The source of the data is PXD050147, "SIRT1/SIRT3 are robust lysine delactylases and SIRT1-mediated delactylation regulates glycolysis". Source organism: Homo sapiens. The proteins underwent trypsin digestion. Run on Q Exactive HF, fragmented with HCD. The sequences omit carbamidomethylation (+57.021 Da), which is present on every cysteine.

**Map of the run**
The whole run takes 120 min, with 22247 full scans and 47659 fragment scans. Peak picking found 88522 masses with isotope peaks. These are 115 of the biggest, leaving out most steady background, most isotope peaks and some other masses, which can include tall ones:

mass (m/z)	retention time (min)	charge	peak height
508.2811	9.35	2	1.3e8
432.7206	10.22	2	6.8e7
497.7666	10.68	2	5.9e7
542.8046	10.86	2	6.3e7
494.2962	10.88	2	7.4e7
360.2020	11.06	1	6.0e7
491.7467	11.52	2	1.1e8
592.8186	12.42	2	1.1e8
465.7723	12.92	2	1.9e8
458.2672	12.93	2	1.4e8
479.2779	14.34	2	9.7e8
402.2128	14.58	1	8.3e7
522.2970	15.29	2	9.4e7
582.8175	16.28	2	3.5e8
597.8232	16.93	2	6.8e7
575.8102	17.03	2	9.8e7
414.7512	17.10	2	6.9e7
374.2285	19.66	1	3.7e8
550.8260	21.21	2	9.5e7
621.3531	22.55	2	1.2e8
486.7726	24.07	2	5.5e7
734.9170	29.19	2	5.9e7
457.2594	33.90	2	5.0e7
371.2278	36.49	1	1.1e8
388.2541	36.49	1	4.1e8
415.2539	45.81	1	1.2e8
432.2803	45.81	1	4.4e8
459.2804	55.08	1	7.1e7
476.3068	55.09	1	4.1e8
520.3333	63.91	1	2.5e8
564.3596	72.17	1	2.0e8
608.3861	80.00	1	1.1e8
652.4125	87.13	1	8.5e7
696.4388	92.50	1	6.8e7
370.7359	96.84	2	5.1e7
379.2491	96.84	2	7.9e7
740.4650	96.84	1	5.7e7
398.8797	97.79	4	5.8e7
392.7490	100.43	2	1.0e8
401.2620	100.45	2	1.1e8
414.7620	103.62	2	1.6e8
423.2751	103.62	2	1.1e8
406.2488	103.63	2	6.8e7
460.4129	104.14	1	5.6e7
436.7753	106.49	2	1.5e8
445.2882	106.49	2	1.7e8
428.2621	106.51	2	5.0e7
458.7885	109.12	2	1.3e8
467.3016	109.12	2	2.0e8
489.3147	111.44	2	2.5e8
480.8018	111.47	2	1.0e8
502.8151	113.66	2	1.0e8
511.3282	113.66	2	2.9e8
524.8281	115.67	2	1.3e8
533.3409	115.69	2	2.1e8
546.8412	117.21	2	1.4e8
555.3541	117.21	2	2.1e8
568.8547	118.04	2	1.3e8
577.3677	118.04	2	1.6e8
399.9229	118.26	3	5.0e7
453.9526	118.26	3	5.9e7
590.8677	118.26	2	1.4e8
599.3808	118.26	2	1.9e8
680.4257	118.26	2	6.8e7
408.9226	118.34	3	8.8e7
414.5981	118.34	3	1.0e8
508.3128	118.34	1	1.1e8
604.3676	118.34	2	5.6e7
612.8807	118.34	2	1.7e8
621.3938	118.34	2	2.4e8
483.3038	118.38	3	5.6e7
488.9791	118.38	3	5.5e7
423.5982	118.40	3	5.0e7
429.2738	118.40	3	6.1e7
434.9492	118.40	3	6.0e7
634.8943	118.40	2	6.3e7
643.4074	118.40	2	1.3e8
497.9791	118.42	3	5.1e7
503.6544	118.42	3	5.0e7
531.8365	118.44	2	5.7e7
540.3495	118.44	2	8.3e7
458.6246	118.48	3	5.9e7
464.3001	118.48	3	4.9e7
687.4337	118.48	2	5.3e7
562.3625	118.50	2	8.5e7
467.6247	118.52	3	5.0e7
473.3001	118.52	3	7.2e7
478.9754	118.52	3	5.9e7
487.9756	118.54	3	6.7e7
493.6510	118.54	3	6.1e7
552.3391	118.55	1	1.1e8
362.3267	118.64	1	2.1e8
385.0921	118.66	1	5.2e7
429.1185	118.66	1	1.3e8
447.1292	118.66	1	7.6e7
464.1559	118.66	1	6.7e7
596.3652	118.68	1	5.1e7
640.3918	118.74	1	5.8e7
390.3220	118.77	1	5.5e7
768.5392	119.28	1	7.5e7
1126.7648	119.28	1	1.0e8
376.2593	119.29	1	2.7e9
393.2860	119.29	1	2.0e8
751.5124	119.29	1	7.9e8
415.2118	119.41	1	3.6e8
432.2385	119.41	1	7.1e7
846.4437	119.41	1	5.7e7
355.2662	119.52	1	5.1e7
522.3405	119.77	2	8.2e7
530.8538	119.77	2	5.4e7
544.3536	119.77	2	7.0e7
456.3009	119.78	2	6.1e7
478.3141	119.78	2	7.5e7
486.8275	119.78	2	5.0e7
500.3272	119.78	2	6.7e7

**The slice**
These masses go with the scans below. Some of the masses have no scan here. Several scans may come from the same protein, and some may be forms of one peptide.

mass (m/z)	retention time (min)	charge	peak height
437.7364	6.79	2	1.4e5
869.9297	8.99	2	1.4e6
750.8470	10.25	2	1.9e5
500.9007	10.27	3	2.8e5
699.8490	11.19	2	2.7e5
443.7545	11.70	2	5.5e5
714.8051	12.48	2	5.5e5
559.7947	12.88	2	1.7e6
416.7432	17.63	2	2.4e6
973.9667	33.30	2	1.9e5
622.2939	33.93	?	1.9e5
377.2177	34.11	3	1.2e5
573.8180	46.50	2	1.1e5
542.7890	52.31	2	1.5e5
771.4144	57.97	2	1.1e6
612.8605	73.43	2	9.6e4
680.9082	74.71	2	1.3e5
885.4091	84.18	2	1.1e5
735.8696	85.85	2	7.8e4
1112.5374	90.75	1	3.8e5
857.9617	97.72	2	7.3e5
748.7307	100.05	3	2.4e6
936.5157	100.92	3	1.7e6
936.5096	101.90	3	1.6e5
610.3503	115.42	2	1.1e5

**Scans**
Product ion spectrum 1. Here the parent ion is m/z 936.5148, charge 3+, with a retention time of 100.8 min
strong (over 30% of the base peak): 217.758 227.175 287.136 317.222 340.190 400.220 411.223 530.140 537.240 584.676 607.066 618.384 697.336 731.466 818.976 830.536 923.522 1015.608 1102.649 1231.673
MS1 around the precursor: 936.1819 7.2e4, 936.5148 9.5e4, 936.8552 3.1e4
Ranking:
1. IITGGAPELAVEGNGPVESNAVLTK[Lactyl]AVK picked at isotope +1, 0.40
Labelled peaks: {"b2": 227.175, "internal TGGA": 287.136, "y3": 317.222, "internal PEL": 340.190, "internal APEL": 411.223, "y5": 618.384, "y6": 731.466, "y7": 830.536, "b10": 923.522, "y9": 1015.608, "y10": 1102.649}

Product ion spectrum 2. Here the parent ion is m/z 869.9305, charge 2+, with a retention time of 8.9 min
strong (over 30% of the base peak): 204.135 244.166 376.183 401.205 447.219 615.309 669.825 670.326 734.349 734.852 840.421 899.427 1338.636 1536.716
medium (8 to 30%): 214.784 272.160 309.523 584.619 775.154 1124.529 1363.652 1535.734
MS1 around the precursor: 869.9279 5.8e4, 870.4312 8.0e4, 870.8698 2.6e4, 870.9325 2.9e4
Ranking:
1. K[Lactyl]AEGGGGGGRPGAPAAGDGK, 0.40
Labelled peaks: {"y2": 204.135, "a2": 244.166, "b2": 272.160, "y4": 376.183, "b3": 401.205, "y5": 447.219, "y7": 615.309, "y17++": 669.825, "y17++ iso1": 670.326, "y18++": 734.349, "y18++ iso1": 734.852, "y10": 840.421, "b10": 899.427, "b13": 1124.529, "y17": 1338.636, "b16": 1363.652, "b18": 1535.734}

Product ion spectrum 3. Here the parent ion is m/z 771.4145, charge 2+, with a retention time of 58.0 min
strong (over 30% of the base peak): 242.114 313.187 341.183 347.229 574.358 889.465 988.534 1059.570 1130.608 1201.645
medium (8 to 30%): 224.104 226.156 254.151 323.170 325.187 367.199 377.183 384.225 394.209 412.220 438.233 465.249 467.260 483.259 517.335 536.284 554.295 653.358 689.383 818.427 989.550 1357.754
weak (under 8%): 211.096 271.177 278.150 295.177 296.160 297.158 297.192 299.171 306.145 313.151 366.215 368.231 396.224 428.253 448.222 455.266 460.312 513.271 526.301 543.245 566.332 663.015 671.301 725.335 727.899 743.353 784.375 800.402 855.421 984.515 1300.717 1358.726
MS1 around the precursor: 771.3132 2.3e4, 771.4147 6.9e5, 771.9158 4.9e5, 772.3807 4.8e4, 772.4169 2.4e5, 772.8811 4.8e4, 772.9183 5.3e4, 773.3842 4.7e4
Ranking:
1. SPGVAAAVAEDGGLK[Lactyl]K, 0.85
Labelled peaks: {"b3-H2O": 224.104, "b3": 242.114, "internal PGV": 254.151, "internal GVAA": 299.171, "a4": 313.187, "b4-H2O": 323.170, "internal PGVA": 325.187, "b4": 341.183, "y2": 347.229, "a5": 384.225, "b5-H2O": 394.209, "internal PGVAA": 396.224, "b5": 412.220, "internal GGLK[Lactyl]": 428.253, "a6": 455.266, "y3": 460.312, "b6-H2O": 465.249, "internal PGVAAA": 467.260, "b6": 483.259, "y4": 517.335, "a7": 526.301, "b7-H2O": 536.284, "b7": 554.295, "y5": 574.358, "b8": 653.358, "y6": 689.383, "y15++": 727.899, "y7": 818.427, "y8": 889.465, "y9": 988.534, "y10": 1059.570, "y11": 1130.608, "y12": 1201.645, "y13": 1300.717}

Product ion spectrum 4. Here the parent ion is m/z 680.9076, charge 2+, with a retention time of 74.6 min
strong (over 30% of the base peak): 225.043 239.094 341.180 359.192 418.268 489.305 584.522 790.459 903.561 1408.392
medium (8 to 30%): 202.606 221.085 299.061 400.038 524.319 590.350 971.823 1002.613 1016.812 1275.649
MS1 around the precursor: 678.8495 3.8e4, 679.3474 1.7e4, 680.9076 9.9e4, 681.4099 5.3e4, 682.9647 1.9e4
Ranking:
1. VSTAVLSITAK[Lactyl]AK, 0.90
Labelled peaks: {"b4-H2O": 341.180, "b4": 359.192, "y3": 418.268, "y4": 489.305, "y5": 590.350, "y7": 790.459, "y8": 903.561, "y9": 1002.613}

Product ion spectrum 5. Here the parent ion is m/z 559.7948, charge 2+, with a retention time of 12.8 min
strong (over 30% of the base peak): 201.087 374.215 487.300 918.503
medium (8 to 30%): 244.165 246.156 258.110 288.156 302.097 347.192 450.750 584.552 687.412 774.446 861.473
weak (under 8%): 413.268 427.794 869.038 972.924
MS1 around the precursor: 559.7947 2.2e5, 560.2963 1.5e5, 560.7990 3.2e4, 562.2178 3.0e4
Ranking:
1. AEGSSK[Lactyl]IQAR, 0.90
Labelled peaks: {"b2": 201.087, "y2": 246.156, "b3": 258.110, "internal SK[Lactyl]": 288.156, "y3": 374.215, "y8-H2O++": 450.750, "y4": 487.300, "y5": 687.412, "y6": 774.446, "y7": 861.473, "y8": 918.503}

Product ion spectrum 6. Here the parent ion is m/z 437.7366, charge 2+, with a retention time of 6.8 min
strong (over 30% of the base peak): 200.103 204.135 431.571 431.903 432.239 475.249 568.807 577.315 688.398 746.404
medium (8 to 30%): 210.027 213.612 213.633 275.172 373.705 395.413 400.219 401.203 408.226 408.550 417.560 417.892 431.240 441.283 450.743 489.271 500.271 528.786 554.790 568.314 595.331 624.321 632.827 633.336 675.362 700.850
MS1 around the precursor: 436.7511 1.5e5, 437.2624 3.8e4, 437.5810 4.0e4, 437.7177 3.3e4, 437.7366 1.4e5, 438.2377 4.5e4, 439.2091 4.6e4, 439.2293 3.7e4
Ranking:
1. GAAK[Lactyl]EAAGK, 0.75
Labelled peaks: {"b3": 200.103, "y2": 204.135, "y3": 275.172, "y7++": 373.705, "b4": 400.219, "internal AK[Lactyl]E": 401.203, "y5": 475.249, "y6": 675.362, "y7": 746.404}

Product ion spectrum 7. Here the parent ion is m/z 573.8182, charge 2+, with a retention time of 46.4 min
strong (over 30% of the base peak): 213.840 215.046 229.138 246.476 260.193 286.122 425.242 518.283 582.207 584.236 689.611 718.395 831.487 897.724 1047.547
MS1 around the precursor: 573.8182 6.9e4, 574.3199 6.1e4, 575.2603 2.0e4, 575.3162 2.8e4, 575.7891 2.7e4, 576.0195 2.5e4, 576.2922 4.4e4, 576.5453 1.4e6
Ranking:
1. VSELK[Lactyl]EELK, 0.75
Labelled peaks: {"y2": 260.193, "y4": 518.283, "y5": 718.395, "y6": 831.487, "y8": 1047.547}

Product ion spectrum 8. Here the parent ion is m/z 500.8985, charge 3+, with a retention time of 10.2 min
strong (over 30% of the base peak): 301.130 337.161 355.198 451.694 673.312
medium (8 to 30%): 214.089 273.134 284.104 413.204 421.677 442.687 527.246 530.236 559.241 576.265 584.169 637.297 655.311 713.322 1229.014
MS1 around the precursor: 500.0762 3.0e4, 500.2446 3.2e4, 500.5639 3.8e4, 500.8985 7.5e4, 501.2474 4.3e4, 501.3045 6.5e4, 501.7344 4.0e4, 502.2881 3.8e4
Ranking:
1. YHPDK[Lactyl]NPNEGEK picked at isotope +1, 0.40
Labelled peaks: {"a2": 273.134, "b2": 301.130, "y6++": 337.161, "internal PDK[Lactyl]": 413.204, "internal PDK[Lactyl]N": 527.246, "y5-NH3": 559.241, "y5": 576.265, "y6-H2O": 655.311, "y6": 673.312, "b5": 713.322}

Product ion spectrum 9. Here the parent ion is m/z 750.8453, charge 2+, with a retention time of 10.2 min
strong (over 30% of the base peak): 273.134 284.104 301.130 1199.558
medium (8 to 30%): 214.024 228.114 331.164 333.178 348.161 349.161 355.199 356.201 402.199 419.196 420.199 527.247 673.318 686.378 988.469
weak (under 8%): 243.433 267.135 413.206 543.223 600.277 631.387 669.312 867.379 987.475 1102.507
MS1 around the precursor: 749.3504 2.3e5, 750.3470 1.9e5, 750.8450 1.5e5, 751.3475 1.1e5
Ranking:
1. YHPDK[Lactyl]NPNEGEK picked at isotope +1, 0.40
Labelled peaks: {"a2": 273.134, "b2": 301.130, "y3": 333.178, "internal PDK[Lactyl]": 413.206, "internal PDK[Lactyl]N": 527.247, "y10++": 600.277, "y6": 673.318, "y8": 987.475, "y9": 1102.507, "y10": 1199.558}

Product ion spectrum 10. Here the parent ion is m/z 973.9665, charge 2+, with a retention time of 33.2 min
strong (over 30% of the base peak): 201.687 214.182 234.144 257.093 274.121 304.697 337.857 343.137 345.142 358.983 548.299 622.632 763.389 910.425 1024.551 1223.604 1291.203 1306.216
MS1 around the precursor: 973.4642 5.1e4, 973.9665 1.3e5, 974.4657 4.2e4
Ranking:
1. WSSTSSSK[Lactyl]IM[Oxidation]SQSQVSK picked at isotope +1, 0.40
Labelled peaks: {"y2": 234.144, "b2": 274.121, "b3-H2O": 343.137, "y5": 548.299, "y7": 763.389, "y8": 910.425}

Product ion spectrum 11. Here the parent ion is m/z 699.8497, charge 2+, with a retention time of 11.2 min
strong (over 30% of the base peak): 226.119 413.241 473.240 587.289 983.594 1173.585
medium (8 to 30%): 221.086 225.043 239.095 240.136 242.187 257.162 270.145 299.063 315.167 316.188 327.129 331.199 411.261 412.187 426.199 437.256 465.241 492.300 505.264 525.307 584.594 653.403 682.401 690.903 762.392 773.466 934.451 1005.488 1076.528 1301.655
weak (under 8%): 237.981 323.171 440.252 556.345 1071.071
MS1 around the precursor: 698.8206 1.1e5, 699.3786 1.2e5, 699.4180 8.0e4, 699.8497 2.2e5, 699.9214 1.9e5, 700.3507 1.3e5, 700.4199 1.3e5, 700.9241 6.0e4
Ranking:
1. PGAPAAGDGK[Lactyl]TEQK, 0.90
Labelled peaks: {"b3": 226.119, "internal APA": 240.136, "y2-H2O": 257.162, "b4": 323.171, "internal PAAGD": 412.187, "a6": 437.256, "b6": 465.241, "y4": 505.264, "y11++": 587.289, "y6": 762.392, "y8": 934.451, "y9": 1005.488, "y10": 1076.528, "y11": 1173.585, "y13": 1301.655}

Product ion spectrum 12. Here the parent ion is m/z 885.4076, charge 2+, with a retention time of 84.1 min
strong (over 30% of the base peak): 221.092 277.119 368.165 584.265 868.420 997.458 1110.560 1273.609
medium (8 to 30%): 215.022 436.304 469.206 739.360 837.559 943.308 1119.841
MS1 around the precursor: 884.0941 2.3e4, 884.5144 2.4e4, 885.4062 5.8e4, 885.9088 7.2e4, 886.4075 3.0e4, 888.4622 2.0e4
Ranking:
1. GYFEYIEENK[Lactyl]YSR, 0.85
Labelled peaks: {"b2": 221.092, "internal FE": 277.119, "b3": 368.165, "y6": 868.420, "y7": 997.458, "y8": 1110.560, "y9": 1273.609}

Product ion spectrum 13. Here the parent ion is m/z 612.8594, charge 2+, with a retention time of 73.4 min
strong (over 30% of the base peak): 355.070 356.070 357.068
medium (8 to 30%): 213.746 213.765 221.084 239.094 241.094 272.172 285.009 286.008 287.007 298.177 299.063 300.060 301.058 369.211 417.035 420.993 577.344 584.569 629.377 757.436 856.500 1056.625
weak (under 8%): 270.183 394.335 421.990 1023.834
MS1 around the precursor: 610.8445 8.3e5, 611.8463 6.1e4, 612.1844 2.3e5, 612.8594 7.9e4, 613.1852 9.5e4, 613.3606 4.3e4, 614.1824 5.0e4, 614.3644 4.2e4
Ranking:
1. APK[Lactyl]VQPFLPR, 0.90
Labelled peaks: {"y2": 272.172, "b3": 369.211, "y9++": 577.344, "y5": 629.377, "y6": 757.436, "y7": 856.500, "y8": 1056.625}

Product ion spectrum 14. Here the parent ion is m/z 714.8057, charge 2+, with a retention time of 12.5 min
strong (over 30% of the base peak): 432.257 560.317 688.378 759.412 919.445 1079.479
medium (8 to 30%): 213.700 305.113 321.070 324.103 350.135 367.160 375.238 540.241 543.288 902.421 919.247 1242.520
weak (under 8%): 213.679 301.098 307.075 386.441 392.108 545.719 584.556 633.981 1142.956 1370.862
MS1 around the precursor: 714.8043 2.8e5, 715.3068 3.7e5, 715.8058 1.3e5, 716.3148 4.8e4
Ranking:
1. DAYCCAQQGK[Lactyl]R, 0.90
Labelled peaks: {"internal CC": 321.070, "internal YC": 324.103, "b3": 350.135, "y2": 375.238, "internal CCA": 392.108, "y3": 432.257, "y8++": 540.241, "y4-NH3": 543.288, "y4": 560.317, "y5": 688.378, "y6": 759.412, "y7-NH3": 902.421, "y7": 919.445, "y8": 1079.479}

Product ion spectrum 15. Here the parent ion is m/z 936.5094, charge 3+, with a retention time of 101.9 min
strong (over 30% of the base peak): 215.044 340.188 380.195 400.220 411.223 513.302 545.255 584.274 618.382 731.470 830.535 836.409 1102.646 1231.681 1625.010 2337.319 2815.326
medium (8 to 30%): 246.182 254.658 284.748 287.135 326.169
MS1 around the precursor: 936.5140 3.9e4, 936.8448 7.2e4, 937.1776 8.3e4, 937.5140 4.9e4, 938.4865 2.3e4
Ranking:
1. IITGGAPELAVEGN[Deamidated]GPVESNAVLTK[Lactyl]AVK, 0.40
Labelled peaks: {"y2": 246.182, "internal TGGA": 287.135, "internal PVE": 326.169, "internal PEL": 340.188, "internal APEL": 411.223, "b6": 513.302, "y5": 618.382, "y6": 731.470, "y7": 830.535, "y10": 1102.646, "y11": 1231.681}

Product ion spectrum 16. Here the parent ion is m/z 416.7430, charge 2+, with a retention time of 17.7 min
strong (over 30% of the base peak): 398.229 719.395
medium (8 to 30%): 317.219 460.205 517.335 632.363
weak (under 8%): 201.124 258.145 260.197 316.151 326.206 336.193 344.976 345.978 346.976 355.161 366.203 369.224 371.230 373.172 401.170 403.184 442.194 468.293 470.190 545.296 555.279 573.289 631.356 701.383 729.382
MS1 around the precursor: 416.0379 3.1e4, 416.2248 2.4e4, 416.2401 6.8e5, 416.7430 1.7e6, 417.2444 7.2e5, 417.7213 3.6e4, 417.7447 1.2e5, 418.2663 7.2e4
Ranking:
1. LSDK[Lactyl]GLK, 0.75
Labelled peaks: {"b2": 201.124, "internal K[Lactyl]G": 258.145, "y2": 260.197, "b3": 316.151, "y3": 317.219, "internal K[Lactyl]GL": 371.230, "internal DK[Lactyl]G": 373.172, "internal SDK[Lactyl]": 403.184, "internal SDK[Lactyl]G": 460.205, "y4": 517.335, "a5": 545.296, "b5-H2O": 555.279, "b5": 573.289, "y5": 632.363, "y6-H2O": 701.383, "y6": 719.395}

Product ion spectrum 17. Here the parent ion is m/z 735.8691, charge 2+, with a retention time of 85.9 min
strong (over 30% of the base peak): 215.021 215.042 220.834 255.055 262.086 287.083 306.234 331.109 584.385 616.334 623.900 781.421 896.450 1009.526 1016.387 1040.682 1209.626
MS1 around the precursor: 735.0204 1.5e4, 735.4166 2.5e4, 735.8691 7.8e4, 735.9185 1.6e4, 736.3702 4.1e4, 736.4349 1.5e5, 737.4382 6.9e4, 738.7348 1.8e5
Ranking: no reliable match

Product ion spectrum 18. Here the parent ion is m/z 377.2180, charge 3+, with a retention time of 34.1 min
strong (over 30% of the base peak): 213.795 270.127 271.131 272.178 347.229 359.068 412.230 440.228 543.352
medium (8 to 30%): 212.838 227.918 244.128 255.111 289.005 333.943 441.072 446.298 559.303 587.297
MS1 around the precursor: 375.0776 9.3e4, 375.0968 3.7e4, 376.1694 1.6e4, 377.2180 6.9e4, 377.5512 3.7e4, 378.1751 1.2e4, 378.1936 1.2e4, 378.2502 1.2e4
Ranking:
1. DRPAFPVK[Lactyl]K, 0.80
2. DRPAFPVKK[Lactyl], 0.10
These differ only in where the modification sits.
Labelled peaks (top candidate): {"b2-NH3": 255.111, "y4++": 272.178, "y2": 347.229, "a4": 412.230, "b4": 440.228, "y3": 446.298, "y4": 543.352, "a5": 559.303, "b5": 587.297}

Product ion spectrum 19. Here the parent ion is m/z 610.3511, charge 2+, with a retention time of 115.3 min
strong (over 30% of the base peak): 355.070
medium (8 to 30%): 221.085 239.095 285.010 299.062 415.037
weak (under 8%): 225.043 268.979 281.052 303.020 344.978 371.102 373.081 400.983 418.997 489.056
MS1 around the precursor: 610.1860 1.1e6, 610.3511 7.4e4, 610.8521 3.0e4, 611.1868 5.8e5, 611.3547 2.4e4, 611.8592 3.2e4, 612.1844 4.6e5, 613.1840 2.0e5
Ranking: unassigned

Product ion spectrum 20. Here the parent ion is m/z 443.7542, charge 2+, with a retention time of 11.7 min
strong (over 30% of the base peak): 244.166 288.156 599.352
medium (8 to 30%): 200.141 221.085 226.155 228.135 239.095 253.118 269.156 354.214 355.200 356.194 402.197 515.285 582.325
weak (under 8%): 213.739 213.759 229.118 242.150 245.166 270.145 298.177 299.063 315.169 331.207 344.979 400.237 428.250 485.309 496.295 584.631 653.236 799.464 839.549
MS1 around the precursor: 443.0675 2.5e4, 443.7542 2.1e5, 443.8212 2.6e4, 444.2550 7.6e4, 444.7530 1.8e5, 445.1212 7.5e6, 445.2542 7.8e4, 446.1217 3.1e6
Ranking:
1. SK[Lactyl]NLQPK, 0.75
Labelled peaks: {"internal NL-CO": 200.141, "y2-H2O": 226.155, "internal NL": 228.135, "internal LQ": 242.150, "y2": 244.166, "b2-H2O": 270.145, "b2": 288.156, "internal K[Lactyl]N": 315.169, "y3-H2O": 354.214, "y3-NH3": 355.200, "internal NLQ": 356.194, "y6++": 400.237, "b3": 402.197, "internal K[Lactyl]NL": 428.250, "y4": 485.309, "b4": 515.285, "y5-NH3": 582.325, "y5": 599.352, "y6": 799.464}

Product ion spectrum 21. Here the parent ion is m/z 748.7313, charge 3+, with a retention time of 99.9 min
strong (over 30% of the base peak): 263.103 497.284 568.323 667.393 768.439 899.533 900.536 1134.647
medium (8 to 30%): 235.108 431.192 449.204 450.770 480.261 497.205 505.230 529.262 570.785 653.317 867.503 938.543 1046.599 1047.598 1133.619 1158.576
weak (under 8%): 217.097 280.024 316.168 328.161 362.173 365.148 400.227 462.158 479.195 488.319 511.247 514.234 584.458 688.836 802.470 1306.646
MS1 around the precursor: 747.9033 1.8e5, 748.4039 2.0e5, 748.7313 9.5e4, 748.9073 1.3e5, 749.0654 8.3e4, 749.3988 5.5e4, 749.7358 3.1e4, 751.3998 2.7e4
Ranking:
1. EAAGK[Lactyl]SSGPTSLFAVTVAPPGAR picked at isotope +1, 0.40
Labelled peaks: {"y4": 400.227, "y5-NH3": 480.261, "y5": 497.284, "b5-H2O": 511.247, "b11-H2O++": 514.234, "b5": 529.262, "y6": 568.323, "b12-H2O++": 570.785, "b13++": 653.317, "y7": 667.393, "b14++": 688.836, "y8": 768.439, "y9": 867.503, "y10": 938.543, "b12": 1158.576}

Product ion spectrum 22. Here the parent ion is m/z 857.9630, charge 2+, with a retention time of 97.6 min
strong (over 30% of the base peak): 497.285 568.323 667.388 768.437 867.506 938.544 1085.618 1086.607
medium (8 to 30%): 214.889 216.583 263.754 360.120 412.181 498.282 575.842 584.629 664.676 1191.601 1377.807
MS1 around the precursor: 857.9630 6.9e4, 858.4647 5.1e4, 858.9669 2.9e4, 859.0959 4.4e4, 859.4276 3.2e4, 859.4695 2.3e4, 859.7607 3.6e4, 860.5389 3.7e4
Ranking:
1. SSGPTSLFAVTVAPPGAR, 0.90
Labelled peaks: {"b5-H2O": 412.181, "y5": 497.285, "y6": 568.323, "y7": 667.388, "y8": 768.437, "y9": 867.506, "y10": 938.544, "y11": 1085.618}

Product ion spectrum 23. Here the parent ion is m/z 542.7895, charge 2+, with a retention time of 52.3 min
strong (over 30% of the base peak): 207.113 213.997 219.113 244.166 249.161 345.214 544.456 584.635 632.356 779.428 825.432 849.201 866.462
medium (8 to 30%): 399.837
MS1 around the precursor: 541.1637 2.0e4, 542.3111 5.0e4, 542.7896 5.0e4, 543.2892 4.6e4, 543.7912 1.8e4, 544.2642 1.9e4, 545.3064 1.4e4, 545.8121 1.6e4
Ranking:
1. AFSFSK[Lactyl]TPK, 0.90
Labelled peaks: {"b2": 219.113, "y2": 244.166, "y3": 345.214, "y5": 632.356, "y6": 779.428, "y7": 866.462}

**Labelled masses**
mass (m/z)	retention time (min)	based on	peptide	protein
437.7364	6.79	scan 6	GAAK[Lactyl]EAAGK (uncertain)	HNRNPU, if the peptide is right
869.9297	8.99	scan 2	K[Lactyl]AEGGGGGGRPGAPAAGDGK (only a guess)	HNRNPU, if the peptide is right
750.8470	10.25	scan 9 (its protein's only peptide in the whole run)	YHPDK[Lactyl]NPNEGEK picked at isotope +1 (only a guess)	DNAJA1, if the peptide is right (rests on one peptide)
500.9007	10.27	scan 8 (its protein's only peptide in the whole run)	YHPDK[Lactyl]NPNEGEK picked at isotope +1 (only a guess)	DNAJA1, if the peptide is right (rests on one peptide)
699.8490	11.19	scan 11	PGAPAAGDGK[Lactyl]TEQK	HNRNPU
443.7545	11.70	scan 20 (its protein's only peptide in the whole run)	SK[Lactyl]NLQPK (uncertain)	TADA3, if the peptide is right (rests on one peptide)
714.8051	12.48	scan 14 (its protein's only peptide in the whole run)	DAYCCAQQGK[Lactyl]R	POLE4 (rests on one peptide)
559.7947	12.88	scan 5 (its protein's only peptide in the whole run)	AEGSSK[Lactyl]IQAR	EAF1 (rests on one peptide)
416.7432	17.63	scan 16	LSDK[Lactyl]GLK (uncertain)	HNRNPU, if the peptide is right
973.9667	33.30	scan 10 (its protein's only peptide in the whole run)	WSSTSSSK[Lactyl]IM[Oxidation]SQSQVSK picked at isotope +1 (only a guess)	MRE11, if the peptide is right (rests on one peptide)
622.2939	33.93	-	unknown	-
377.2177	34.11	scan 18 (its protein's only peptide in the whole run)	DRPAFPVK[Lactyl]K (site uncertain)	CHAF1A (rests on one peptide)
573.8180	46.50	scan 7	VSELK[Lactyl]EELK (uncertain)	HNRNPU, if the peptide is right
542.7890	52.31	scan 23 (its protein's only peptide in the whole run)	AFSFSK[Lactyl]TPK	ECT2 (rests on one peptide)
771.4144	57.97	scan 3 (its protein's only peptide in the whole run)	SPGVAAAVAEDGGLK[Lactyl]K	DCUN1D5 (rests on one peptide)
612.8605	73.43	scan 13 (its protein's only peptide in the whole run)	APK[Lactyl]VQPFLPR	DDX51 (rests on one peptide)
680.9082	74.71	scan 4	VSTAVLSITAK[Lactyl]AK	PSMD1
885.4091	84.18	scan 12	GYFEYIEENK[Lactyl]YSR	HNRNPU
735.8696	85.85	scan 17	unknown	-
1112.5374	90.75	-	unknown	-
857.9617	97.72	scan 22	SSGPTSLFAVTVAPPGAR	HNRNPU
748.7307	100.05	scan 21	EAAGK[Lactyl]SSGPTSLFAVTVAPPGAR picked at isotope +1 (only a guess)	HNRNPU, if the peptide is right
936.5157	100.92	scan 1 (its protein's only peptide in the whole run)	IITGGAPELAVEGNGPVESNAVLTK[Lactyl]AVK picked at isotope +1 (only a guess)	CSTF3, if the peptide is right (rests on one peptide)
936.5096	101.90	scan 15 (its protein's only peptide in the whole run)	IITGGAPELAVEGN[Deamidated]GPVESNAVLTK[Lactyl]AVK (only a guess)	CSTF3, if the peptide is right (rests on one peptide)
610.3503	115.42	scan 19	unknown	-

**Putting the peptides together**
- Scans 11, 12 and 22: 3 peptides of Heterogeneous nuclear ribonucleoprotein U (HNRNPU, Q00839). These scans cover residues 187-204, 225-238 and 256-268 of its 825 residues. Scans 2, 6, 7, 16 and 21 may belong here too.